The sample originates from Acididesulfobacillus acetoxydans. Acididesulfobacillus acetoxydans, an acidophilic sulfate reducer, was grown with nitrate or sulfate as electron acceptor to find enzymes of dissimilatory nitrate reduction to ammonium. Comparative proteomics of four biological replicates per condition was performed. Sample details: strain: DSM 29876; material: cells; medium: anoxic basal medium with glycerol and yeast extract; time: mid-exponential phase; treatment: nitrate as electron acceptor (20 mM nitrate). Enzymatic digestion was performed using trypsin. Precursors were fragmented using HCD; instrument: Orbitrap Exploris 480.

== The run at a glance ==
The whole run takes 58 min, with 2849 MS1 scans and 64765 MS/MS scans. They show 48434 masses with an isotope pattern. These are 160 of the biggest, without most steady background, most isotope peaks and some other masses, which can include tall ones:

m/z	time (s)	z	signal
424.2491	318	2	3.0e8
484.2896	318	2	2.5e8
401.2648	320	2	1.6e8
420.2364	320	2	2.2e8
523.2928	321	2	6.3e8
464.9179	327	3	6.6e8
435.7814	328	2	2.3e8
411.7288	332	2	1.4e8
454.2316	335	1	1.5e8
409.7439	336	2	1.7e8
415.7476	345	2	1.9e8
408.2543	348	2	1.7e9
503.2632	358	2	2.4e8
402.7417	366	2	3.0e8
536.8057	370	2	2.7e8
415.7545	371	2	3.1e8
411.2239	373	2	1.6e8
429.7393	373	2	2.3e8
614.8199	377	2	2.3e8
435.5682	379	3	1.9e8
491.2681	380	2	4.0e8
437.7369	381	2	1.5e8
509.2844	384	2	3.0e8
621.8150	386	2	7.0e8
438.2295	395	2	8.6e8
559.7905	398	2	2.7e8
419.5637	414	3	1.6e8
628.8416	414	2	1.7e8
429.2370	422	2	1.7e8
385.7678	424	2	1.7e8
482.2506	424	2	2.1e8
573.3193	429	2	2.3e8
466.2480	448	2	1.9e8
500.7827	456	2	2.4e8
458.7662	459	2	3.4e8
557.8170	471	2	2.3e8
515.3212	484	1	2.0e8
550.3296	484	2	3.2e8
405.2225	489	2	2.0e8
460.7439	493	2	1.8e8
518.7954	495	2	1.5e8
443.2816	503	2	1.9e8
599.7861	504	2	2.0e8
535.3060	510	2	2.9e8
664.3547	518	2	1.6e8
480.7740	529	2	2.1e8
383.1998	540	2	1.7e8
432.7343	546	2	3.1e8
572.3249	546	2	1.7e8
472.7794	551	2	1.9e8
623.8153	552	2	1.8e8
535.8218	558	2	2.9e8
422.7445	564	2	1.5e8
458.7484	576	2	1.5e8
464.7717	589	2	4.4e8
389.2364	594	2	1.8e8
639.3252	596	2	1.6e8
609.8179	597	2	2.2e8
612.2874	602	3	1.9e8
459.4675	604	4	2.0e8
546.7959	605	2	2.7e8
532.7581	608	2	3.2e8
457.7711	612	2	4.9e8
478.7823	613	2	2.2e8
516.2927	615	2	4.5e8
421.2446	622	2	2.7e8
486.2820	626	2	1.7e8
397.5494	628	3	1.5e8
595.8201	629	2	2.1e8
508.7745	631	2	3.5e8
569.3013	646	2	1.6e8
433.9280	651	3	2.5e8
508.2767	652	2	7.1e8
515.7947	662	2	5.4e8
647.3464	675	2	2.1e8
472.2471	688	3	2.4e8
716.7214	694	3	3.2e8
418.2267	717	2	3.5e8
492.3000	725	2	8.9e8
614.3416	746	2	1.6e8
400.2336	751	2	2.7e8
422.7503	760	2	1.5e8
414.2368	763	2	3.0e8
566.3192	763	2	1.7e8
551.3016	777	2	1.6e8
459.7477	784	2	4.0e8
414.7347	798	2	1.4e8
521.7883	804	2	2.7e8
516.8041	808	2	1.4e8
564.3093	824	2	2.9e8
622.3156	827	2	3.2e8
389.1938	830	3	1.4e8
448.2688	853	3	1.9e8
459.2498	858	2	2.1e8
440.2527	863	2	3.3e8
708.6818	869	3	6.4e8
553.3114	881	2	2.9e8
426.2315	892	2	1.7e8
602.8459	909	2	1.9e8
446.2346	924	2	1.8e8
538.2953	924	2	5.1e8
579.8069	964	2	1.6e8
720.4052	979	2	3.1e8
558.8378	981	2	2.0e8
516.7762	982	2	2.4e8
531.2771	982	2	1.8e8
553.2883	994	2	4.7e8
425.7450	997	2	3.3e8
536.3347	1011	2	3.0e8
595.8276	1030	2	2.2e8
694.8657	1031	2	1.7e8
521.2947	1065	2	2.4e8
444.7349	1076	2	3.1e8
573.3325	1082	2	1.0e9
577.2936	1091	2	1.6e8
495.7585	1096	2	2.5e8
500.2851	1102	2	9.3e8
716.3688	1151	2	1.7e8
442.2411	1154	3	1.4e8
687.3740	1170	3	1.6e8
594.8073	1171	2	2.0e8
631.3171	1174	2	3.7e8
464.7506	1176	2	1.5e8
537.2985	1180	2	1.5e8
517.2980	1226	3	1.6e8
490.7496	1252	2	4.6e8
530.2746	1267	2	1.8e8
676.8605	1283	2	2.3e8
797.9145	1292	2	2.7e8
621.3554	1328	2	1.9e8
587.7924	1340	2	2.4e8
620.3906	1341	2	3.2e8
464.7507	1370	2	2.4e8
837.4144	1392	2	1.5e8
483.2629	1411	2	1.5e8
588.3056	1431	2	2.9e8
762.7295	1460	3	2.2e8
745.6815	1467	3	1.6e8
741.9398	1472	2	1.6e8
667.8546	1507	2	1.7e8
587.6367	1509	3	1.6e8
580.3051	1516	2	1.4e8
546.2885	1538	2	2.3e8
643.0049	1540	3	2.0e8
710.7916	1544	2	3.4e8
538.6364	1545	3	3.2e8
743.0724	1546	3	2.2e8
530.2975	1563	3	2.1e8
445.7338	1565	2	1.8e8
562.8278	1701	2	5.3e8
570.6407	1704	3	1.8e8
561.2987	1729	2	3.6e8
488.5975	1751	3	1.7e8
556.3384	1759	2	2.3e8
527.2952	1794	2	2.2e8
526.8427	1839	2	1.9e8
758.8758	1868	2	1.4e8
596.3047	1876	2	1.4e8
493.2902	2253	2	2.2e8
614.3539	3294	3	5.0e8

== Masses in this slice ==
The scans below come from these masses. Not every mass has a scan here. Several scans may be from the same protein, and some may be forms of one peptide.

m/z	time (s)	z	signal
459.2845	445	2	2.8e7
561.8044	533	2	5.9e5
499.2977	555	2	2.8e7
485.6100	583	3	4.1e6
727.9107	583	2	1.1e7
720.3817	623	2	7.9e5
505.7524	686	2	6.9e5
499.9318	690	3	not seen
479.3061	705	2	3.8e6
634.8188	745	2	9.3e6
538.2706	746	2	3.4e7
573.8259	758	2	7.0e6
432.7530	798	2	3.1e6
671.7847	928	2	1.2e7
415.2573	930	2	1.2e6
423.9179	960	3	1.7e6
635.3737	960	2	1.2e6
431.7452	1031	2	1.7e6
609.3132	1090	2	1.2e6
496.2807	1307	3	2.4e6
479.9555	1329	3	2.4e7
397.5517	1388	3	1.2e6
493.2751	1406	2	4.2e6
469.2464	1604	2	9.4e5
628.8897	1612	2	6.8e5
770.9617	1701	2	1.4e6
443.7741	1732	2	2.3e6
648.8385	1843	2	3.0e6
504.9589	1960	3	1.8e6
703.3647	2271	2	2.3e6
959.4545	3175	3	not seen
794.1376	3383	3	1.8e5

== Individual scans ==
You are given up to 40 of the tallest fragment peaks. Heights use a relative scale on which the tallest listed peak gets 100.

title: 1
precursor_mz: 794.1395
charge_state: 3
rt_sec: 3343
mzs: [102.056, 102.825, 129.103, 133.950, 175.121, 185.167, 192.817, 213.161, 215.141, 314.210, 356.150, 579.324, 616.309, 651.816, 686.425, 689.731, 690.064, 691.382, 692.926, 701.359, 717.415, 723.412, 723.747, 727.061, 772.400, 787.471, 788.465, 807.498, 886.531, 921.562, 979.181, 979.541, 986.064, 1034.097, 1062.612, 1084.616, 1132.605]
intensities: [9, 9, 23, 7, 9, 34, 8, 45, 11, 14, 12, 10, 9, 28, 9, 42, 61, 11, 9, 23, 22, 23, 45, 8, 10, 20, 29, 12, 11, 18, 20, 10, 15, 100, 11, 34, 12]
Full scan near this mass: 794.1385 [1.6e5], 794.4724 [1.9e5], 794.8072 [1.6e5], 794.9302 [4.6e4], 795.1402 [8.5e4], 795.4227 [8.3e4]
Peak labels: 175.121 y1 | 686.425 y6 | 787.471 y7 | 1034.097 y18++ | 689.731 y18+++ | 1084.616 y19++ | 723.412 y19+++ | 213.161 b2 | 314.210 b3 | 185.167 a2 | 788.465 p-NH3+++ | 215.141 int(LT) | 356.150 int(PEE) | 102.056 E immonium | 690.064 y18+++ 13C | 723.747 y19+++ 13C
Likeliest peptide: VLTPEEVVEKLEKVTLADVLR (prob. 90%)

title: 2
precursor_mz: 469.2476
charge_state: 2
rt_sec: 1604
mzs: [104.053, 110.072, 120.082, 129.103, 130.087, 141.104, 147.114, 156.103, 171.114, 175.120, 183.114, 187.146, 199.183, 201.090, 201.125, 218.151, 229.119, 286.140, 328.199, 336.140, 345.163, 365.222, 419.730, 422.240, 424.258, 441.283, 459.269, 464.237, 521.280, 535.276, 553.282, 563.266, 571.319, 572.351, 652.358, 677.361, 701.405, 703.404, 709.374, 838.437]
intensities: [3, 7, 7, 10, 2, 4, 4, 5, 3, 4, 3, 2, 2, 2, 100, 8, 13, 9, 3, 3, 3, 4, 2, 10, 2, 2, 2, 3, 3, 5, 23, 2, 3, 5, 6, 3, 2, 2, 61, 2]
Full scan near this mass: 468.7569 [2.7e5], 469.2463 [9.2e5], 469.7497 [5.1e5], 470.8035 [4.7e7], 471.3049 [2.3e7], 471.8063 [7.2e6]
Peak labels: 147.114 y1 | 218.151 y2 | 365.222 y3 | 422.240 y4 | 553.282 y5 | 652.358 y6 | 709.374 y7 | 229.119 b2 | 286.140 b3 | 129.103 y1-H2O | 130.087 y1-NH3 | 201.125 a2 | 171.114 int(IG) | 336.140 int(MGF) | 345.163 int(GVMG) | 104.053 M immonium | 120.082 F immonium
Likeliest peptide: DIGVMGFAK (prob. 99%)

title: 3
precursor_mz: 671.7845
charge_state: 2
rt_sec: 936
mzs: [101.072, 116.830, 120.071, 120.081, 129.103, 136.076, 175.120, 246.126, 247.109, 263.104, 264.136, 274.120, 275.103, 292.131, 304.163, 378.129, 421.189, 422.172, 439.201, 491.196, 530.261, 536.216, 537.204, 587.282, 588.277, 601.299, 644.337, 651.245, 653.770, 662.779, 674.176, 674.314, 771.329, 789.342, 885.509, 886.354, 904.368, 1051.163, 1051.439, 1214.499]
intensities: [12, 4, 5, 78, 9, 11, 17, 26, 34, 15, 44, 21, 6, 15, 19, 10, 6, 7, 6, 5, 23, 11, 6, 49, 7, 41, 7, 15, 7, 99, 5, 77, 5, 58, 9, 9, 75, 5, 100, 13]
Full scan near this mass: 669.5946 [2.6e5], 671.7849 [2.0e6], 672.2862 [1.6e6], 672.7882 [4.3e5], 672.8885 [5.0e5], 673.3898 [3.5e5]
Peak labels: 175.120 y1 | 304.163 y2 | 530.261 y4 | 587.282 y5 | 674.314 y6 | 789.342 y7 | 904.368 y8 | 1051.439 y9 | 1214.499 y10 | 292.131 b2 | 439.201 b3 | 771.329 y7-H2O | 886.354 y8-H2O | 274.120 b2-H2O | 275.103 b2-NH3 | 421.189 b3-H2O | 422.172 b3-NH3 | 536.216 b4-H2O | 537.204 b4-NH3 | 651.245 b5-H2O | 101.072 a1 | 264.136 a2 | 662.779 p-H2O++ | 263.104 int(FD) | 378.129 int(FDD) | 120.081 F immonium | 136.076 Y immonium
Likeliest peptide: QYFDDSGPEER (prob. 99%)

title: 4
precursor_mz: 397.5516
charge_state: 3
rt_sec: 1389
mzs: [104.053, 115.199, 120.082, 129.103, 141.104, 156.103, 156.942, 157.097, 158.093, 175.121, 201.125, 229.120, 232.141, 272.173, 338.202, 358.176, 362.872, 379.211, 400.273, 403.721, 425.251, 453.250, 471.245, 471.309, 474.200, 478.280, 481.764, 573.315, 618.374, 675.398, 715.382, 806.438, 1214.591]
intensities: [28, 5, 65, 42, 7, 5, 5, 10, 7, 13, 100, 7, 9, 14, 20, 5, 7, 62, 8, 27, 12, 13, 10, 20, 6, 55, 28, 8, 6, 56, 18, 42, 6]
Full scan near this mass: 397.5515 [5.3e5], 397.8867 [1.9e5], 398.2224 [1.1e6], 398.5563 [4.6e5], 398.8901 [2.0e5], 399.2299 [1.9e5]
Compared with scan 2, this peptide measures about 253.15 Da heavier. The peaks in common include that scan's b2. Moved by the same mass: scan 2's y1 to 400.273 (y3 here), y2 to 471.309 (y4 here), y3 to 618.374 (y5 here), y4 to 675.398 (y6 here), y5 to 806.438 (y7 here).
Peak labels: 175.121 y1 | 272.173 y2 | 400.273 y3 | 471.309 y4 | 618.374 y5 | 675.398 y6 | 338.202 y6++ | 806.438 y7 | 403.721 y7++ | 453.250 y8++ | 481.764 y9++ | 229.120 b2 | 158.093 y1-NH3 | 201.125 a2 | 129.103 int(GV-CO) | 157.097 int(GV) | 104.053 M immonium | 120.082 F immonium
Likeliest peptide: DIGVMGFAKPR (prob. 99%)

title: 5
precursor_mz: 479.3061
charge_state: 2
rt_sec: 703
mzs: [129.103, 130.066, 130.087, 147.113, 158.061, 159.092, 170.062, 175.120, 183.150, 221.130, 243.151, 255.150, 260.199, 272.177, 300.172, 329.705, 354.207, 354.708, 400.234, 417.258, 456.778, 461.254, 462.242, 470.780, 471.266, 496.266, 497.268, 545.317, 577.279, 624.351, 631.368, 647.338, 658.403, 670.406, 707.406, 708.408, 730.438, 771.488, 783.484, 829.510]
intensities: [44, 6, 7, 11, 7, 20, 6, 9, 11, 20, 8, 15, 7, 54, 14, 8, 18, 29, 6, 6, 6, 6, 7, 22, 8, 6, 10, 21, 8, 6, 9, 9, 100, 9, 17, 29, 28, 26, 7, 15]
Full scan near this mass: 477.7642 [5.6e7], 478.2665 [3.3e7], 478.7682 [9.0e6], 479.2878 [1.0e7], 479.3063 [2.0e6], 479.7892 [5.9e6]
Peak labels: 147.113 y1 | 260.199 y2 | 631.368 y5 | 730.438 y6 | 829.510 y7 | 129.103 y1-H2O | 130.087 y1-NH3
Likeliest peptide: KVVIEEIK (prob. 90%)
Likely interfering peptide: WIIQNKR, charge 2, m/z 479.29; its peaks: 175.120 y1 | 300.172 b2 | 417.258 y3 | 545.317 y4 | 658.403 y5 | 771.488 y6

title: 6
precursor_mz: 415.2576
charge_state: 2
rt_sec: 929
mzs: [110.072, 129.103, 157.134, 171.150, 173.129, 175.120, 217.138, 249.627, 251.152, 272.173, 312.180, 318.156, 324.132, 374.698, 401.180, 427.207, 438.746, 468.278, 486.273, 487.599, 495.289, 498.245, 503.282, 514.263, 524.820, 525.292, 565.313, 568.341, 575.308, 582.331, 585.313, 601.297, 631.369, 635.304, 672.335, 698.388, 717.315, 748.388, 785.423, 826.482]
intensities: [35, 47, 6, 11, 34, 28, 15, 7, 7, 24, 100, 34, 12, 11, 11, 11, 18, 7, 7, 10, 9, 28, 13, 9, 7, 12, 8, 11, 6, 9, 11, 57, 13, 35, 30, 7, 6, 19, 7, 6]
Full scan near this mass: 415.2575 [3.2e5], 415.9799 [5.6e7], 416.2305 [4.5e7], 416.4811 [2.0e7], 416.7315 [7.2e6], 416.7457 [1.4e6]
Peak labels: 631.369 y5 | 129.103 y1-H2O | 171.150 a2
Likeliest peptide: VVIEEIK (prob. 60%) or something unlisted (prob. 40%)
Likely interfering peptide: SLREDALKLHADHR, charge 4, m/z 415.98; its peaks: 175.120 y1 | 312.180 y2 | 427.207 y3 | 498.245 y4 | 601.297 b5 | 635.304 y5 | 672.335 b6 | 748.388 y6

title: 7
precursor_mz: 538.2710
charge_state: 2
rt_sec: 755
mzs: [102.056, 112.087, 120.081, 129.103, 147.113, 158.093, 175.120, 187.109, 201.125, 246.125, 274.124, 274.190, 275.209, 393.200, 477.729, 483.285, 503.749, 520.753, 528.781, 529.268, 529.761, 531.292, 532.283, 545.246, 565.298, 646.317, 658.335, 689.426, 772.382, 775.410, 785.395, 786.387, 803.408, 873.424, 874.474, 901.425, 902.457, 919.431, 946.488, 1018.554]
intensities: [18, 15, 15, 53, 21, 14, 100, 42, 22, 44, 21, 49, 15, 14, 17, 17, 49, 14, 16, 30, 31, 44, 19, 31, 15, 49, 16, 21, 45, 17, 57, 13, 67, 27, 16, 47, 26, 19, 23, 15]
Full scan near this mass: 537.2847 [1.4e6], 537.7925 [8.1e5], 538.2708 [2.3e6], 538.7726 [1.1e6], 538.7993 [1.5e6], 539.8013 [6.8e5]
Peak labels: 175.120 y1 | 531.292 y4 | 646.317 y5 | 274.124 b2 | 545.246 b4 | 658.335 b5 | 772.382 b6 | 901.425 b7 | 158.093 y1-NH3 | 785.395 y6-NH3 | 393.200 y6-NH3++ | 246.125 a2 | 873.424 a7 | 529.268 p-H2O++ | 529.761 p-NH3++ | 102.056 E immonium | 112.087 R-NH3 immonium
Likeliest peptide: SWRDLNER (prob. 99%)

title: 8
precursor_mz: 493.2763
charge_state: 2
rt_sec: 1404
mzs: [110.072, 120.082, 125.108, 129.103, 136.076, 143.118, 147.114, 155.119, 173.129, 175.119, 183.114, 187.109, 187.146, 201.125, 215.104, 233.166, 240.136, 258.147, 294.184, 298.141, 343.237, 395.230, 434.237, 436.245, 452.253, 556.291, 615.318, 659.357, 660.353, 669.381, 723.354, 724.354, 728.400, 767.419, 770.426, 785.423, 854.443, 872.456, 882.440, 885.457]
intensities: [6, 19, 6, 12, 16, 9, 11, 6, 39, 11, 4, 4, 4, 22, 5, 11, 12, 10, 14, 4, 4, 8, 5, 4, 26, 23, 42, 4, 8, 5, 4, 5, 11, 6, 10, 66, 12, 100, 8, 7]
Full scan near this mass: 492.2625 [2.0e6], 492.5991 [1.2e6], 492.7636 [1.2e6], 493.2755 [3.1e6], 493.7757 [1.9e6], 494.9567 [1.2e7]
Peak labels: 147.114 y1 | 294.184 y2 | 395.230 y3 | 452.253 y4 | 615.318 y5 | 728.400 y6 | 785.423 y7 | 872.456 y8 | 201.125 b2 | 258.147 b3 | 129.103 y1-H2O | 767.419 y7-H2O | 854.443 y8-H2O | 183.114 b2-H2O | 240.136 b3-H2O | 173.129 a2 | 120.082 F immonium | 136.076 Y immonium
Likeliest peptide: LSGLYGTFK (prob. 99%)

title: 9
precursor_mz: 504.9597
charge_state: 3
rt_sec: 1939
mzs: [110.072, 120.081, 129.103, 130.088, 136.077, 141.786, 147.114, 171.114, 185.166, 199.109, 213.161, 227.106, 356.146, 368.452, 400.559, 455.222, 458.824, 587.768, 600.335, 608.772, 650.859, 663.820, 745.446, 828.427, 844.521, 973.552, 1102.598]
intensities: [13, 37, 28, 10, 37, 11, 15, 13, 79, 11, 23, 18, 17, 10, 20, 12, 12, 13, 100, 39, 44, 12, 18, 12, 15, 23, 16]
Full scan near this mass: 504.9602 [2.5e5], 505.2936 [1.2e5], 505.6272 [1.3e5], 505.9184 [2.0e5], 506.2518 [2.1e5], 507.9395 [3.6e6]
Against scan 1, this peptide measures about 867.54 Da lighter. Shared peaks include scan 1's b2. Shifted by that mass, divided by the ion's charge: that scan's y18++ to 600.335 (y10++ here), y18+++ to 400.559 (y10+++ here), y19++ to 650.859 (y11++ here).
Peak labels: 147.114 y1 | 745.446 y6 | 844.521 y7 | 973.552 y8 | 1102.598 y9 | 600.335 y10++ | 400.559 y10+++ | 650.859 y11++ | 213.161 b2 | 129.103 y1-H2O | 130.088 y1-NH3 | 185.166 a2 | 171.114 int(TP-CO) | 199.109 int(TP) | 227.106 int(PE) | 356.146 int(PEE)
Likeliest peptide: VLTPEEVVEKLEK (prob. 99%)

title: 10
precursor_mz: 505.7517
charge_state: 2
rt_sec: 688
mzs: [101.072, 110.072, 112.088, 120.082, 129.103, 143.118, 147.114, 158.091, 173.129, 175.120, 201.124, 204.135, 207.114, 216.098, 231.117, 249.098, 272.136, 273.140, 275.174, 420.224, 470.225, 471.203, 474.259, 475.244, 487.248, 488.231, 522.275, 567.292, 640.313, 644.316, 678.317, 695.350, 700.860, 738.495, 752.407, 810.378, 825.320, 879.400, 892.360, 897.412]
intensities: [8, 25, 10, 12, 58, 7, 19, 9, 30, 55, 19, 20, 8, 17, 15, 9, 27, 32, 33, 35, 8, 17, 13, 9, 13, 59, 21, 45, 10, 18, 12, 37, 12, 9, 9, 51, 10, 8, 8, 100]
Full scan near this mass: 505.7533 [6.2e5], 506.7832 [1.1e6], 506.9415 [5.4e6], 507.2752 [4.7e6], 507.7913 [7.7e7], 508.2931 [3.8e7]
Peak labels: 175.120 y1 | 420.224 y4 | 567.292 y5 | 695.350 y6 | 810.378 y7 | 897.412 y8 | 201.124 b2 | 678.317 b6 | 158.091 y1-NH3 | 879.400 y8-H2O | 173.129 a2 | 101.072 Q immonium | 112.088 R-NH3 immonium | 120.082 F immonium
Likeliest peptide: ISDQFSASR (prob. 99%)

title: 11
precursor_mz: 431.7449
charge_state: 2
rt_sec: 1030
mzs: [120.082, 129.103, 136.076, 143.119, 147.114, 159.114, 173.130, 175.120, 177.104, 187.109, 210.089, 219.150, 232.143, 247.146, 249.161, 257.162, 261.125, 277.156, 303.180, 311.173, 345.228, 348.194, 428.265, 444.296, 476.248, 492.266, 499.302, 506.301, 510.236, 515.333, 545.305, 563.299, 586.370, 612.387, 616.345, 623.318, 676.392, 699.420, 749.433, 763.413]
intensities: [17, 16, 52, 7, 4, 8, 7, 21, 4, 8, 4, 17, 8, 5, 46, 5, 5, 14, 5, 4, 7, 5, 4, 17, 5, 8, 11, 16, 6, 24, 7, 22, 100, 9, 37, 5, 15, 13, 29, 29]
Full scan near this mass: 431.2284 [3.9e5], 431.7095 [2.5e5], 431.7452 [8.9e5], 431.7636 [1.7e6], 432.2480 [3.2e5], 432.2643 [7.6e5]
Peak labels: 175.120 y1 | 232.143 y2 | 345.228 y3 | 492.266 y4 | 563.299 y5 | 676.392 y6 | 763.413 y7 | 187.109 b2 | 428.265 y4-CH4SO | 499.302 y5-CH4SO | 612.387 y6-CH4SO | 699.420 y7-CH4SO | 159.114 a2
Likeliest peptide: VSLAM(ox)IGR (prob. 99%)
Likely interfering peptide: LYAAGIVR, charge 2, m/z 431.76; its peaks: 277.156 b2 | 348.194 b3 | 444.296 y4 | 515.333 y5 | 586.370 y6 | 749.433 y7

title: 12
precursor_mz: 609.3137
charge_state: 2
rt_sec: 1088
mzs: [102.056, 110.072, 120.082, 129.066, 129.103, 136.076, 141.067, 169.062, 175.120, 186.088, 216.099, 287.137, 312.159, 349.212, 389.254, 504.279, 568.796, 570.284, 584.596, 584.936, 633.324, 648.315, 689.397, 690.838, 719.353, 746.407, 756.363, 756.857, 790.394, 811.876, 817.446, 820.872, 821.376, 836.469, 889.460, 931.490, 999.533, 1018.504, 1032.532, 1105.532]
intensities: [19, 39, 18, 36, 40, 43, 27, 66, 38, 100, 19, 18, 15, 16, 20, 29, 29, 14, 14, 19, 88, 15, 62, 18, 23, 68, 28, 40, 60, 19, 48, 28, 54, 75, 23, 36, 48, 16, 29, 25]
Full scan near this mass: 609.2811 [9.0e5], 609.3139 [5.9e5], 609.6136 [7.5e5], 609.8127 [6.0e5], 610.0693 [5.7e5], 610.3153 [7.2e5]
Peak labels: 175.120 y1 | 389.254 y3 | 504.279 y4 | 633.324 y5 | 746.407 y6 | 817.446 y7 | 931.490 y8 | 1032.532 y9 | 186.088 b2 | 287.137 b3 | 169.062 b2-NH3 | 102.056 E immonium
Likeliest peptide: ANTNAIEDTLR (prob. 99%)
Likely interfering peptide: ISEVAANVMER, charge 2, m/z 609.81; its peaks: 648.315 y5 | 719.353 y6 | 790.394 y7 | 889.460 y8 | 1018.504 y9 | 1105.532 y10

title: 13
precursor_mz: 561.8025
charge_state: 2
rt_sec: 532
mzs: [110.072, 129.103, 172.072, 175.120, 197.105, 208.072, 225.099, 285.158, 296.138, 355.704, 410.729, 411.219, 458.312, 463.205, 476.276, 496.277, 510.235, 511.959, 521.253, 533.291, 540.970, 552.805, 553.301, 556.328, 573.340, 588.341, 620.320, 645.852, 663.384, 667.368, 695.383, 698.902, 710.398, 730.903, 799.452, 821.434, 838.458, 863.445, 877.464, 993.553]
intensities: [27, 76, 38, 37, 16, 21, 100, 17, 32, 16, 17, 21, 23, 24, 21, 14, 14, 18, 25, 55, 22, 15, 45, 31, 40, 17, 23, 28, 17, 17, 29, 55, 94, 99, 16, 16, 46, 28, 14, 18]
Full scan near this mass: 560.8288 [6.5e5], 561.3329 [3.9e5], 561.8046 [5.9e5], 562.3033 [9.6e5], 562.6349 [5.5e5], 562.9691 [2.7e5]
Peak labels: 175.120 y1 | 458.312 y4 | 573.340 y5 | 710.398 y6 | 355.704 y6++ | 838.458 y7 | 476.276 y8++ | 172.072 b2 | 285.158 b3 | 821.434 y7-NH3 | 410.729 y7-H2O++ | 411.219 y7-NH3++ | 552.805 p-H2O++ | 553.301 p-NH3++ | 110.072 H immonium
Likeliest peptide: GNIQHDAVLR (prob. 90%)

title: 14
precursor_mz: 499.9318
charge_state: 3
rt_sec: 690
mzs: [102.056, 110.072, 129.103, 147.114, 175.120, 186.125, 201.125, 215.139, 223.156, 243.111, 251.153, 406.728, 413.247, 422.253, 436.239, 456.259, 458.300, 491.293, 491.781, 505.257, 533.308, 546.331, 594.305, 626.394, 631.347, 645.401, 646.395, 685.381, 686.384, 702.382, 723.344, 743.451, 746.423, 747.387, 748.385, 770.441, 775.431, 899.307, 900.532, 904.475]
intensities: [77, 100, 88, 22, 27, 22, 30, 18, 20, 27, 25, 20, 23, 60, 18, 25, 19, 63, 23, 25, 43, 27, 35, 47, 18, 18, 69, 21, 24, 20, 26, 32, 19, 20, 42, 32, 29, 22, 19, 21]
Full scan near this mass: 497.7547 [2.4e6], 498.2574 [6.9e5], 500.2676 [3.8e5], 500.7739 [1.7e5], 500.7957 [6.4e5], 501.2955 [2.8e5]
Peak labels: 147.114 y1 | 533.308 y4 | 646.395 y5 | 775.431 y6 | 904.475 y7 | 436.239 b4 | 594.305 b6 | 723.344 b7 | 129.103 y1-H2O | 505.257 b5-H2O | 102.056 E immonium | 110.072 H immonium
Likeliest peptide: HQGISAEELERTK (prob. 90%)

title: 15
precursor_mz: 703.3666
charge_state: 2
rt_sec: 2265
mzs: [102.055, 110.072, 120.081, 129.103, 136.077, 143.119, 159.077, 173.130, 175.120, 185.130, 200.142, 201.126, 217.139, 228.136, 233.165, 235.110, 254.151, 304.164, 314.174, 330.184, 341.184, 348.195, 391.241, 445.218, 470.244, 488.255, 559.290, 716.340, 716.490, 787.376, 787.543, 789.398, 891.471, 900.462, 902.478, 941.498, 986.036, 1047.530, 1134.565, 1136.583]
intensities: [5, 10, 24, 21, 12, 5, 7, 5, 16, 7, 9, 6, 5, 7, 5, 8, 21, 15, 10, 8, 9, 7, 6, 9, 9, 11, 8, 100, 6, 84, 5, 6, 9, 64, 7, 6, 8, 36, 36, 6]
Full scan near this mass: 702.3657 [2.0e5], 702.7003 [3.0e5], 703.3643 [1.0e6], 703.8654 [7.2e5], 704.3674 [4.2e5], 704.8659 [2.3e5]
Peak labels: 175.120 y1 | 304.164 y2 | 716.340 y5 | 787.376 y6 | 900.462 y7 | 1047.530 y8 | 1134.565 y9 | 159.077 b2 | 254.151 b3-H2O | 341.184 b4-H2O | 488.255 b5-H2O | 173.130 int(LS-CO) | 185.130 int(LA) | 201.126 int(LS) | 235.110 int(SF) | 330.184 int(LSF-H2O) | 348.195 int(LSF) | 102.055 E immonium | 120.081 F immonium
Likeliest peptide: GTLSFLAPWEER (prob. 99%)

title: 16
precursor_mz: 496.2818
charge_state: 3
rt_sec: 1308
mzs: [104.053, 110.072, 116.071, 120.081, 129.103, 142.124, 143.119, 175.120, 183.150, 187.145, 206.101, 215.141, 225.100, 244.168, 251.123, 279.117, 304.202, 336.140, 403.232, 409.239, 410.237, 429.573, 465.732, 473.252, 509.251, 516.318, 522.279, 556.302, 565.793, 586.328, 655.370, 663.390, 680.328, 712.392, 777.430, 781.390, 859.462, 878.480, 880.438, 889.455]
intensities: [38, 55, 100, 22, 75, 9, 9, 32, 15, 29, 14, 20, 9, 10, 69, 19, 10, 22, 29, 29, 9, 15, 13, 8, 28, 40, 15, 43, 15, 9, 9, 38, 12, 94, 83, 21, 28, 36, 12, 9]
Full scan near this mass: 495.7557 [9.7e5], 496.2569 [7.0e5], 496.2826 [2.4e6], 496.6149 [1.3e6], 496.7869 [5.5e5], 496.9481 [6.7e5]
Peak labels: 116.071 y1 | 244.168 y2 | 304.202 y5++ | 429.573 y10+++ | 880.438 b7 | 509.251 b8++ | 565.793 b9++ | 110.072 H immonium
Likeliest peptide: LSHYLEHHLIKP (prob. 99%)
Likely interfering peptide: MFGVFPHR, charge 2, m/z 495.76; its peaks: 175.120 y1 | 279.117 b2 | 336.140 b3 | 556.302 y4 | 655.370 y5 | 712.392 y6 | 859.462 y7

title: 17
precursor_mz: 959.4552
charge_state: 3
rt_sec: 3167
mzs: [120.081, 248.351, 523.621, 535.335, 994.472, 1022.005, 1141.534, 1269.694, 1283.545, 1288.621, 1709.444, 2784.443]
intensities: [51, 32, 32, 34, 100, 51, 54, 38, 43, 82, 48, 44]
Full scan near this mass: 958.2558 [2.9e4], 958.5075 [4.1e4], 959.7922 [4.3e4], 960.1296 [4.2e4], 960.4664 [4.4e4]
Peak labels: 994.472 y9 | 1141.534 y10 | 1288.621 y11 | 120.081 F immonium
Likeliest peptide: GMPLSFMAPLGESAAQFFGSDEQGFVR (prob. 60%) or something unlisted (prob. 40%)

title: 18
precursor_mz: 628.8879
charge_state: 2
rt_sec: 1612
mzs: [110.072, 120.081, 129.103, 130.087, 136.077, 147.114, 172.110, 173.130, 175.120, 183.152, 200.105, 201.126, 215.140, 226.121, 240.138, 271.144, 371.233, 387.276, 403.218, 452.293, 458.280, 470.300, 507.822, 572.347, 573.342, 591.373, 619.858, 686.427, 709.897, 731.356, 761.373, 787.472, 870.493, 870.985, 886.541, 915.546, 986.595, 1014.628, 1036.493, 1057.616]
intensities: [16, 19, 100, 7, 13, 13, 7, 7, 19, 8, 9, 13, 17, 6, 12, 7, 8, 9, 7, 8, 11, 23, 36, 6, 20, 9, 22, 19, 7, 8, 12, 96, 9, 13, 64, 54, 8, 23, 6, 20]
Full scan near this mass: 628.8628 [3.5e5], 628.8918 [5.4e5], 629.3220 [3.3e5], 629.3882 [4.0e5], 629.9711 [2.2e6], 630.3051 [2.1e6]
Compared with scan 1, the neutral mass is about 1123.64 Da lighter. Recurring here: that scan's y1, y6 and y7.
Peak labels: 175.120 y1 | 387.276 y3 | 573.342 y5 | 686.427 y6 | 787.472 y7 | 886.541 y8 | 1014.628 y9 | 507.822 y9++ | 572.347 y10++ | 371.233 b3 | 470.300 b4 | 870.493 b8 | 452.293 b4-H2O | 215.140 a2 | 173.130 int(VT-CO) | 201.126 int(VT)
Likeliest peptide: LEKVTLADVLR (prob. 99%)

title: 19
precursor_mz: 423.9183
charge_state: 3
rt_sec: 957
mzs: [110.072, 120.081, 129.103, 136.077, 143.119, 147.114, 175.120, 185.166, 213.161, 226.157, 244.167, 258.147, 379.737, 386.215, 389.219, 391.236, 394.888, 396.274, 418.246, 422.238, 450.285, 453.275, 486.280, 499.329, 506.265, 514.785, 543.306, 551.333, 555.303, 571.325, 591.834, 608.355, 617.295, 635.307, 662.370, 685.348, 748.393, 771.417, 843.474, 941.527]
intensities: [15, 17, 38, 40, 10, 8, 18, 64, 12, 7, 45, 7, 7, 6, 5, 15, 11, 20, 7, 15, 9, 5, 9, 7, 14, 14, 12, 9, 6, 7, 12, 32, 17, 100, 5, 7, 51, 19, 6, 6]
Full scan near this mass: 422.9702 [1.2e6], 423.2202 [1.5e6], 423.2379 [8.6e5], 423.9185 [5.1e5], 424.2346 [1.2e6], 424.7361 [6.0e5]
Peak labels: 175.120 y1 | 450.285 y3 | 551.333 y4 | 608.355 y5 | 771.417 y6 | 386.215 y6++ | 941.527 y8 | 514.785 y9++ | 571.325 y10++ | 499.329 b5 | 506.265 y9-NH3++ | 418.246 p-NH3+++ | 258.147 int(LSG) | 120.081 F immonium | 136.077 Y immonium
Likeliest peptide: KLSGLYGTFKR (prob. 99%)

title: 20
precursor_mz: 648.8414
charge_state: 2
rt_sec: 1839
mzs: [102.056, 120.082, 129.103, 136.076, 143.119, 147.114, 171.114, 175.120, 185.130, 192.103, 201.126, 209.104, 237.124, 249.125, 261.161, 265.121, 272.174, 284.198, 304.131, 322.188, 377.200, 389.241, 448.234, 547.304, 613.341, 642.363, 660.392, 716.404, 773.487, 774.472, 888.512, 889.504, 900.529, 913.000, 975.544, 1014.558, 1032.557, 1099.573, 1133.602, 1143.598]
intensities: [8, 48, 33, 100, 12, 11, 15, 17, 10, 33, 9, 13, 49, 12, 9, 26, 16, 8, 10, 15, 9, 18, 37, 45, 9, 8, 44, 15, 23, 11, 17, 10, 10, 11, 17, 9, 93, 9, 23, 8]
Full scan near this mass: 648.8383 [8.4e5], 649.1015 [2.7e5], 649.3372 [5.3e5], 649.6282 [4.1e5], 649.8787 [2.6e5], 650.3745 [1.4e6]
Peak labels: 175.120 y1 | 377.200 y3 | 448.234 y4 | 547.304 y5 | 660.392 y6 | 773.487 y7 | 888.512 y8 | 975.544 y9 | 1032.557 y10 | 1133.602 y11 | 265.121 b2 | 322.188 y6-NH3++ | 1014.558 y10-H2O | 304.131 b3-H2O | 237.124 a2 | 143.119 int(VA-CO) | 171.114 int(VA) | 284.198 int(LVA) | 136.076 Y immonium
Likeliest peptide: YTGSDLLVAMAR (prob. 99%)

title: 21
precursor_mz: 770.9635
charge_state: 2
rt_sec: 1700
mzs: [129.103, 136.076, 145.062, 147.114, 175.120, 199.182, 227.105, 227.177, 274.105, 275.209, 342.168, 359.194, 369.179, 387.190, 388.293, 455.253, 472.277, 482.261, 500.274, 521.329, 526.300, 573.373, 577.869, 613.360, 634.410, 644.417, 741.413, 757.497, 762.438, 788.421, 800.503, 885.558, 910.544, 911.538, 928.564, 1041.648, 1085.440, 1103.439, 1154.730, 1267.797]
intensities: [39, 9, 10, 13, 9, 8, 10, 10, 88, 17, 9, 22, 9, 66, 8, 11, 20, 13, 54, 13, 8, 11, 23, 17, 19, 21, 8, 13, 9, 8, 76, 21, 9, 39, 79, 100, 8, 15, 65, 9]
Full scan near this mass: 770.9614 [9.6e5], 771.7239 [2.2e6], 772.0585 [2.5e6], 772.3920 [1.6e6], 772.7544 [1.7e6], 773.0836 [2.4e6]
Peak labels: 175.120 y1 | 800.503 y6 | 928.564 y7 | 1041.648 y8 | 521.329 y8++ | 1154.730 y9 | 577.869 y9++ | 387.190 b3 | 500.274 b4 | 613.360 b5 | 741.413 b6 | 910.544 y7-H2O | 911.538 y7-NH3 | 369.179 b3-H2O | 482.261 b4-H2O | 359.194 a3 | 472.277 a4 | 762.438 p-NH3++ | 199.182 int(IL-CO) | 227.177 int(IL)
Likeliest peptide: EKEILQLRDIKR (prob. 70%) or something unlisted (prob. 30%)

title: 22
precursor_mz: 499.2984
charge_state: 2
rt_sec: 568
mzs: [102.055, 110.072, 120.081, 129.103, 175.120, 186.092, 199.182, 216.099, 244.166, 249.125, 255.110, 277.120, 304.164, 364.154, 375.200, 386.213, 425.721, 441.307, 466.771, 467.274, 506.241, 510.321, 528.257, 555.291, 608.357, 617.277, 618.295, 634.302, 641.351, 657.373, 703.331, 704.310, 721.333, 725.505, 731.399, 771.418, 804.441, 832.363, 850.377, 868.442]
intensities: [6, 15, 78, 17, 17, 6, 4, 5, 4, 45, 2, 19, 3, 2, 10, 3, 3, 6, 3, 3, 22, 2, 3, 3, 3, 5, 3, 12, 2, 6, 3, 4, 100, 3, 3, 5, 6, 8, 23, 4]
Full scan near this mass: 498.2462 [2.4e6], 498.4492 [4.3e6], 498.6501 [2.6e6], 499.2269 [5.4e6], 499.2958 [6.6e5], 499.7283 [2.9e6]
Peak labels: 244.166 y2 | 608.357 y5 | 771.418 y6 | 386.213 y6++ | 129.103 y1-H2O | 199.182 a2 | 110.072 H immonium
Likeliest peptide: ILYHQVPK (prob. 90%)
Likely interfering peptide: FESQMAER, charge 2, m/z 499.23; its peaks: 175.120 y1 | 277.120 b2 | 304.164 y2 | 375.200 y3 | 506.241 y4 | 634.302 y5 | 721.333 y6 | 850.377 y7

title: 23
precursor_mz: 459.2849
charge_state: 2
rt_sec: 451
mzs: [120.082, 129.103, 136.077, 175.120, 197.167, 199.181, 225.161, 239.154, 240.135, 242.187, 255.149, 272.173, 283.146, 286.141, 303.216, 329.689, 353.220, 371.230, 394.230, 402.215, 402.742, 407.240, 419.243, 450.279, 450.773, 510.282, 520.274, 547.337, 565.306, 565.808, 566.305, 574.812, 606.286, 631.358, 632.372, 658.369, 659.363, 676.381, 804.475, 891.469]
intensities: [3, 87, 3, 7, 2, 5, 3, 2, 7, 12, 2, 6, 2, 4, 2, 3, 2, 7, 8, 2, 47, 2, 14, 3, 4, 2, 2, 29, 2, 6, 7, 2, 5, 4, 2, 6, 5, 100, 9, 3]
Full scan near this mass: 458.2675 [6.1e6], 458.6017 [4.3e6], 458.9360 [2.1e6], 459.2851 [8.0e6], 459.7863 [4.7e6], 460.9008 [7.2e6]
Peak labels: 175.120 y1 | 272.173 y2 | 419.243 y3 | 547.337 y4 | 676.381 y5 | 804.475 y6 | 402.742 y6++ | 242.187 b2 | 371.230 b3 | 255.149 y2-NH3 | 402.215 y3-NH3 | 658.369 y5-H2O | 329.689 y5-H2O++ | 394.230 y6-NH3++ | 225.161 b2-NH3 | 353.220 b3-H2O | 450.279 p-H2O++ | 450.773 p-NH3++ | 120.082 F immonium
Likeliest peptide: LKEKFPR (prob. 99%)

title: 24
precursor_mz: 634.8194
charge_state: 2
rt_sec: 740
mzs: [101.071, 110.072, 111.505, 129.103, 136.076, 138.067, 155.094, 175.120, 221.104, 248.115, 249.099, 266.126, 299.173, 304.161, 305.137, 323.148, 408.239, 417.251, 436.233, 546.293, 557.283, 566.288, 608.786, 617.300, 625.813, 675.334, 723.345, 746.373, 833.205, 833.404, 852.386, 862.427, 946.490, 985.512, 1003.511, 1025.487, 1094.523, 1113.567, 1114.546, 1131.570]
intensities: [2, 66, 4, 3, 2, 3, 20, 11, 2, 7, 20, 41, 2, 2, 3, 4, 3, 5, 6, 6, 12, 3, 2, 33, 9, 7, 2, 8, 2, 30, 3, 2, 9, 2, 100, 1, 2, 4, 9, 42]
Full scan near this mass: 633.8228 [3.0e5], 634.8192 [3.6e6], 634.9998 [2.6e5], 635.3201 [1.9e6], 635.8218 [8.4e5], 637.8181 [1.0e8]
Against scan 14, the neutral mass is about 229.15 Da lighter. The peaks in common include that scan's b4 and b7. Moved by the same mass: that scan's y4 to 304.161 (y2 here), y5 to 417.251 (y3 here), y6 to 546.293 (y4 here), y7 to 675.334 (y5 here).
Peak labels: 175.120 y1 | 304.161 y2 | 417.251 y3 | 546.293 y4 | 675.334 y5 | 746.373 y6 | 833.404 y7 | 946.490 y8 | 1003.511 y9 | 1131.570 y10 | 566.288 y10++ | 266.126 b2 | 323.148 b3 | 436.233 b4 | 723.345 b7 | 852.386 b8 | 1094.523 b10 | 1113.567 y10-H2O | 1114.546 y10-NH3 | 557.283 y10-H2O++ | 248.115 b2-H2O | 249.099 b2-NH3 | 305.137 b3-H2O | 408.239 a4 | 625.813 p-H2O++ | 299.173 int(QGI) | 101.071 Q immonium | 110.072 H immonium
Likeliest peptide: HQGISAEELER (prob. 99%)

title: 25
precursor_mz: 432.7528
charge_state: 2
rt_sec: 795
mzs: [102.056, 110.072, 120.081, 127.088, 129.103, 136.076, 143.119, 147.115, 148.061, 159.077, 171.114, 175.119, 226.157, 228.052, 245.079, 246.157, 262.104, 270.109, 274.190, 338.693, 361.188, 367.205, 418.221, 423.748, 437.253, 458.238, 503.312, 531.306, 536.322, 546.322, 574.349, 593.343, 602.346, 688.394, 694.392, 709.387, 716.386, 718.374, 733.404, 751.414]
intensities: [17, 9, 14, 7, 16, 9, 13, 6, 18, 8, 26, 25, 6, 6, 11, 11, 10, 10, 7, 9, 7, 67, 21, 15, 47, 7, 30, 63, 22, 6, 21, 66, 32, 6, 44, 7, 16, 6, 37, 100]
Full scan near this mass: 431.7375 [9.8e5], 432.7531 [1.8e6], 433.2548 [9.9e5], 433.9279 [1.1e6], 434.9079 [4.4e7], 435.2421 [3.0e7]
Peak labels: 175.119 y1 | 274.190 y2 | 437.253 y3 | 536.322 y4 | 593.343 y5 | 694.392 y6 | 751.414 y7 | 171.114 b2 | 338.693 y6-H2O++ | 733.404 y7-H2O | 367.205 y7-H2O++ | 143.119 a2 | 423.748 p-H2O++ | 159.077 int(GT) | 136.076 Y immonium
Likeliest peptide: LGTGVYVR (prob. 99%)

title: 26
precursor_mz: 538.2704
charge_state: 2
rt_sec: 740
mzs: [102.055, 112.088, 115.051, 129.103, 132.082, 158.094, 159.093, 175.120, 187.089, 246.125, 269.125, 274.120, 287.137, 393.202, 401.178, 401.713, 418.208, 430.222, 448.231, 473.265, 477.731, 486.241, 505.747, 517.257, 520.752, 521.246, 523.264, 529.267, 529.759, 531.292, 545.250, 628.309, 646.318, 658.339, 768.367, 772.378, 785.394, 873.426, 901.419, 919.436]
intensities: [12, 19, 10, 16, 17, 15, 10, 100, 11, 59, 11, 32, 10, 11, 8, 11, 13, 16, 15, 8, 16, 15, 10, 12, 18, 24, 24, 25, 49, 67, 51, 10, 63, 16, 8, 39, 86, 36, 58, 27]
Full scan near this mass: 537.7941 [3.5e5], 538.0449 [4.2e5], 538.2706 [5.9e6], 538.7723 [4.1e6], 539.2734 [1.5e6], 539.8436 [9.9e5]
The same precursor as scan 7 and at about the same time. The peaks in common include scan 7's b2, b4, b5, b6, b7, y1, y4 and y5.
Peak labels: 175.120 y1 | 418.208 y3 | 531.292 y4 | 646.318 y5 | 401.713 y6++ | 274.120 b2 | 430.222 b3 | 545.250 b4 | 658.339 b5 | 772.378 b6 | 901.419 b7 | 158.094 y1-NH3 | 287.137 y2-NH3 | 401.178 y3-NH3 | 628.309 y5-H2O | 785.394 y6-NH3 | 393.202 y6-NH3++ | 486.241 y7-NH3++ | 246.125 a2 | 517.257 a4 | 873.426 a7 | 529.267 p-H2O++ | 529.759 p-NH3++ | 102.055 E immonium | 112.088 R-NH3 immonium | 159.093 W immonium
Likeliest peptide: SWRDLNER (prob. 99%)

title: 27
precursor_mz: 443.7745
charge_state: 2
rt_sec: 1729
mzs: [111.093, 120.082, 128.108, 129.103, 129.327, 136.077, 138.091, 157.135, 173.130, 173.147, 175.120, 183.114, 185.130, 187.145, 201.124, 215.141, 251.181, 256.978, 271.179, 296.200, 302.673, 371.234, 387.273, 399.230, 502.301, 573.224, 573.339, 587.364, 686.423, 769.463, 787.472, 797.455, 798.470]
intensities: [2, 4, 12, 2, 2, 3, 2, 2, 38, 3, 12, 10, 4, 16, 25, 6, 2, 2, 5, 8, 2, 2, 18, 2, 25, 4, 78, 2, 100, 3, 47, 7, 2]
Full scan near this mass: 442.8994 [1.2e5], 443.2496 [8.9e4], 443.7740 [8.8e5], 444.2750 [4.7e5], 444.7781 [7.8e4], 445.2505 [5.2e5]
Peak labels: 175.120 y1 | 387.273 y3 | 502.301 y4 | 573.339 y5 | 686.423 y6 | 787.472 y7 | 201.124 b2 | 271.179 y2-NH3 | 769.463 y7-H2O | 183.114 b2-H2O | 296.200 b3-H2O | 173.130 a2 | 157.135 int(LA-CO) | 185.130 int(LA) | 187.145 int(TL-CO) | 215.141 int(TL)
Likeliest peptide: VTLADVLR (prob. 50%) or VTIADVLR (prob. 50%)

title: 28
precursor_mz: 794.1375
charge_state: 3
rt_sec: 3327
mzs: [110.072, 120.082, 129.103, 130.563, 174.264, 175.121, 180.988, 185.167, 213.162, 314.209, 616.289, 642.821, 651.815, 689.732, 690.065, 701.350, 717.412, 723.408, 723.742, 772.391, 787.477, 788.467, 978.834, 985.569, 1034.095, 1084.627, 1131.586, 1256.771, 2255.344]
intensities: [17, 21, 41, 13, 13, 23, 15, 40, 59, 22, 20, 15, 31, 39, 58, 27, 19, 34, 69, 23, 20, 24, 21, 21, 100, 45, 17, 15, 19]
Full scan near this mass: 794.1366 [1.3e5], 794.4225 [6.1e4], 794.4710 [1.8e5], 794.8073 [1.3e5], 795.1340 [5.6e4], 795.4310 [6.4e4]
The same precursor as scan 1 and at about the same time. Shared peaks include scan 1's b2, b3, y1, y7, y18++, y18+++ and y19++.
Peak labels: 175.121 y1 | 787.477 y7 | 1256.771 y11 | 985.569 y17++ | 1034.095 y18++ | 689.732 y18+++ | 1084.627 y19++ | 213.162 b2 | 314.209 b3 | 185.167 a2 | 788.467 p-NH3+++ | 690.065 y18+++ 13C
Likeliest peptide: VLTPEEVVEKLEKVTLADVLR (prob. 90%)

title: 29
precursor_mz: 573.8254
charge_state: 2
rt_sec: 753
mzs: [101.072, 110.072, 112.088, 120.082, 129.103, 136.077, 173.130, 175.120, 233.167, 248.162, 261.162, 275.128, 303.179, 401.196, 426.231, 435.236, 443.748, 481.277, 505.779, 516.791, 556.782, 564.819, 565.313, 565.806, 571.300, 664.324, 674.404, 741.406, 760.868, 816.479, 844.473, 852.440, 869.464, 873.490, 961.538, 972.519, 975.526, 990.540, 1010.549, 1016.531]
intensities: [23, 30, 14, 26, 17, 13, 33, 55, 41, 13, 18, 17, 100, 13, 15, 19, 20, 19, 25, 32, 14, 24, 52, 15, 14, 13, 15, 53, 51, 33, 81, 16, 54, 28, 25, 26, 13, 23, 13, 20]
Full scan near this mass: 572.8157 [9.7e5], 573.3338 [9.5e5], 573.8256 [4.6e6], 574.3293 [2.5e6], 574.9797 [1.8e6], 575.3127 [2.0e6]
Peak labels: 175.120 y1 | 303.179 y2 | 443.748 y7++ | 261.162 b2 | 844.473 b7 | 571.300 y4-NH3 | 741.406 y6-NH3 | 869.464 y7-NH3 | 435.236 y7-NH3++ | 1016.531 y8-NH3 | 233.167 a2 | 816.479 a7 | 564.819 p-H2O++ | 565.313 p-NH3++ | 101.072 Q immonium | 112.088 R-NH3 immonium | 120.082 F immonium
Likeliest peptide: LFQGIREQR (prob. 90%)

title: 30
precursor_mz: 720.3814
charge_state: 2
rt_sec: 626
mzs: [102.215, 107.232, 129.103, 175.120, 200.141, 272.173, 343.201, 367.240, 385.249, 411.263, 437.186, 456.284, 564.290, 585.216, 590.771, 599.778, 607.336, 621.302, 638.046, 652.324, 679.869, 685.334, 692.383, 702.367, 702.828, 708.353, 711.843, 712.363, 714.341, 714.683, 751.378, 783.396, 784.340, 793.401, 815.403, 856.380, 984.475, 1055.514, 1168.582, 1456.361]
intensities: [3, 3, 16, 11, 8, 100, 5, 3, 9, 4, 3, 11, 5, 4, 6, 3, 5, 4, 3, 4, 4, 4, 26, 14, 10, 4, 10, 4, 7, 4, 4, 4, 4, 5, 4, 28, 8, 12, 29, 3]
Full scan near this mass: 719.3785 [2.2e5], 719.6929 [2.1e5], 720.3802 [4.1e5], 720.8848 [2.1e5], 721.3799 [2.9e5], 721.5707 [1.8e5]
Peak labels: 175.120 y1 | 272.173 y2 | 856.380 y7 | 984.475 y8 | 1055.514 y9 | 385.249 b4 | 456.284 b5 | 1168.582 b11 | 367.240 b4-H2O | 200.141 int(AK) | 585.216 int(PEEND)
Likeliest peptide: SALLAKPEENDPR (prob. 90%)

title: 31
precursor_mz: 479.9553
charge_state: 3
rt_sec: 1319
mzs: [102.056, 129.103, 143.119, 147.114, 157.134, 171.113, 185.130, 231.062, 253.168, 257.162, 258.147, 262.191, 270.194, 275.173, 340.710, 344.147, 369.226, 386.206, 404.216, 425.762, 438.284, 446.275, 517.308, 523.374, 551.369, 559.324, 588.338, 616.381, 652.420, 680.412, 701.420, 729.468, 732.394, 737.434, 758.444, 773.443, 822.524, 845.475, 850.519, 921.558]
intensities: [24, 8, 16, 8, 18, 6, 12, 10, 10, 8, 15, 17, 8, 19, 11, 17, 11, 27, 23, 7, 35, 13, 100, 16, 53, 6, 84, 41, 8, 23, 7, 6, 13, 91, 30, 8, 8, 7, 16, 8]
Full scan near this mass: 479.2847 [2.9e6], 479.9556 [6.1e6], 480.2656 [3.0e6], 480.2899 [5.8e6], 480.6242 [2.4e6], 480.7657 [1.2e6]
Peak labels: 147.114 y1 | 275.173 y2 | 404.216 y3 | 588.338 y5 | 701.420 y6 | 758.444 y7 | 270.194 b2 | 438.284 b4 | 551.369 b5 | 680.412 b6 | 340.710 b6++ | 737.434 b7 | 850.519 b8 | 425.762 b8++ | 921.558 b9 | 129.103 y1-H2O | 257.162 y2-H2O | 258.147 y2-NH3 | 386.206 y3-H2O | 253.168 b2-NH3 | 523.374 a5 | 652.420 a6 | 822.524 a8 | 143.119 int(GL-CO) | 157.134 int(AL-CO) | 171.113 int(GL) | 185.130 int(AL) | 102.056 E immonium
Likeliest peptide: LRPALEGLAIEQK (prob. 99%)
Likely interfering peptide: DDLVASIAR, charge 2, m/z 480.26; its peaks: 231.062 b2 | 344.147 b3 | 446.275 y4 | 517.308 y5 | 616.381 y6 | 729.468 y7

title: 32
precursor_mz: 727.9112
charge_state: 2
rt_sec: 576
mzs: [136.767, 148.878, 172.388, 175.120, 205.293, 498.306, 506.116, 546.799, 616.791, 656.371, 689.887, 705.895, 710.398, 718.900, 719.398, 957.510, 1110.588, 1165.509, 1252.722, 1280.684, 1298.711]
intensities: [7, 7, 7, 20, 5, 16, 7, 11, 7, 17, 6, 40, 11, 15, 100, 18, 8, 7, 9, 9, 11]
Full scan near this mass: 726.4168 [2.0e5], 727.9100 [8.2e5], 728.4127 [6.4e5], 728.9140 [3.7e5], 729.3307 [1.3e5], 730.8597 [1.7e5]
Peak labels: 175.120 y1 | 957.510 y10 | 1298.711 y13 | 498.306 b4 | 656.371 b6 | 1110.588 b11 | 1280.684 b13 | 546.799 b11-H2O++ | 718.900 p-H2O++ | 719.398 p-NH3++
Likeliest peptide: RVLEGTPAGQTVAR (prob. 90%)

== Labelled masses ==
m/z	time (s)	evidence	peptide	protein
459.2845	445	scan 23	LKEKFPR	Dissimilatory sulfite reductase (Desulfoviridin), alpha/beta subunit (A0A8S0W8K8)
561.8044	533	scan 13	GNIQHDAVLR	Mitochondrial-processing peptidase subunit beta (A0A8S0W9E5)
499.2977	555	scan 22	ILYHQVPK	Dissimilatory sulfite reductase (Desulfoviridin), alpha/beta subunit (A0A8S0W8K8)
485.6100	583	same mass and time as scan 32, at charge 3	RVLEGTPAGQTVAR	Mitochondrial-processing peptidase subunit beta (A0A8S0W9E5)
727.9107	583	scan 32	RVLEGTPAGQTVAR	Mitochondrial-processing peptidase subunit beta (A0A8S0W9E5)
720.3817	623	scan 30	SALLAKPEENDPR	D-tagatose-1,6-bisphosphate aldolase subunit GatY (A0A8S0W2R3)
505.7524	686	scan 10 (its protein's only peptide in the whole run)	ISDQFSASR	Glycosyl transferase, family 1 (A0A8S0W8Y3) (rests on one peptide)
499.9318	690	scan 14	HQGISAEELERTK	Mitochondrial-processing peptidase subunit beta (A0A8S0W9E5)
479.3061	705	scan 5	KVVIEEIK	Mitochondrial-processing peptidase subunit beta (A0A8S0W9E5)
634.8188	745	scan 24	HQGISAEELER	Mitochondrial-processing peptidase subunit beta (A0A8S0W9E5)
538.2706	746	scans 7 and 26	SWRDLNER	Dissimilatory sulfite reductase (Desulfoviridin), alpha/beta subunit (A0A8S0W8K8)
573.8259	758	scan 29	LFQGIREQR	Mitochondrial-processing peptidase subunit beta (A0A8S0W9E5)
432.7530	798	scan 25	LGTGVYVR	Conserved domain protein (A0A8S0XAX0)
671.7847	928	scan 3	QYFDDSGPEER	Dissimilatory sulfite reductase (Desulfoviridin), alpha/beta subunit (A0A8S0W8K8)
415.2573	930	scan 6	VVIEEIK (uncertain)	Mitochondrial-processing peptidase subunit beta (A0A8S0W9E5), if the peptide is right
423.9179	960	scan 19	KLSGLYGTFKR	Mitochondrial-processing peptidase subunit beta (A0A8S0W9E5)
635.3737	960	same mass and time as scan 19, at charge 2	KLSGLYGTFKR	Mitochondrial-processing peptidase subunit beta (A0A8S0W9E5)
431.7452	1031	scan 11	VSLAM(ox)IGR	Mitochondrial-processing peptidase subunit beta (A0A8S0W9E5)
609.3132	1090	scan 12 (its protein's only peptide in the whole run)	ANTNAIEDTLR	HTH-type transcriptional regulator HexR (A0A8S0W4Y4) (rests on one peptide)
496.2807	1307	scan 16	LSHYLEHHLIKP	Dissimilatory sulfite reductase (Desulfoviridin), alpha/beta subunit (A0A8S0W8K8)
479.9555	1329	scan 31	LRPALEGLAIEQK	Dissimilatory sulfite reductase (Desulfoviridin), alpha/beta subunit (A0A8S0W8K8)
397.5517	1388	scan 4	DIGVMGFAKPR	Dissimilatory sulfite reductase (Desulfoviridin), alpha/beta subunit (A0A8S0W8K8)
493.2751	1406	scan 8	LSGLYGTFK	Mitochondrial-processing peptidase subunit beta (A0A8S0W9E5)
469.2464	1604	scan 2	DIGVMGFAK	Dissimilatory sulfite reductase (Desulfoviridin), alpha/beta subunit (A0A8S0W8K8)
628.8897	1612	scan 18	LEKVTLADVLR	Mitochondrial-processing peptidase subunit beta (A0A8S0W9E5)
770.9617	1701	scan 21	EKEILQLRDIKR (uncertain)	-
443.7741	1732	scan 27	VTLADVLR (I or L uncertain)	Mitochondrial-processing peptidase subunit beta (A0A8S0W9E5)
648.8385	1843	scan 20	YTGSDLLVAMAR	D-tagatose-1,6-bisphosphate aldolase subunit GatY (A0A8S0W2R3)
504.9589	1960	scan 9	VLTPEEVVEKLEK	Mitochondrial-processing peptidase subunit beta (A0A8S0W9E5)
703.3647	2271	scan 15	GTLSFLAPWEER	Conserved domain protein (A0A8S0XAX0)
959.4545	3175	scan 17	GMPLSFMAPLGESAAQFFGSDEQGFVR (uncertain)	Conserved domain protein (A0A8S0XAX0), if the peptide is right
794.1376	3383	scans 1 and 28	VLTPEEVVEKLEKVTLADVLR	Mitochondrial-processing peptidase subunit beta (A0A8S0W9E5)

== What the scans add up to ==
- Scans 1, 5, 8, 9, 11, 13, 14, 18, 19, 24, 27, 28, 29 and 32: 13 peptides of Mitochondrial-processing peptidase subunit beta (DEACI_0968, A0A8S0W9E5). These scans cover residues 121-128, 190-210, 214-227, 270-278, 324-336, 367-387 and 398-405 of its 422 residues. Scan 6 may belong here too.
- Scans 2, 3, 4, 7, 16, 22, 23, 26 and 31: 8 peptides of Dissimilatory sulfite reductase (Desulfoviridin), alpha/beta subunit (DEACI_2560, A0A8S0W8K8). These scans cover residues 33-68, 85-95 and 189-211 of its 211 residues.
- Scans 15 and 25: 2 peptides of Conserved domain protein (DEACI_1079, A0A8S0XAX0). These scans cover residues 272-279 and 320-331 of its 354 residues. Scan 17 may belong here too.
- Scans 20 and 30: 2 peptides of D-tagatose-1,6-bisphosphate aldolase subunit GatY (DEACI_1561, A0A8S0W2R3). These scans cover residues 56-67 and 245-257 of its 284 residues.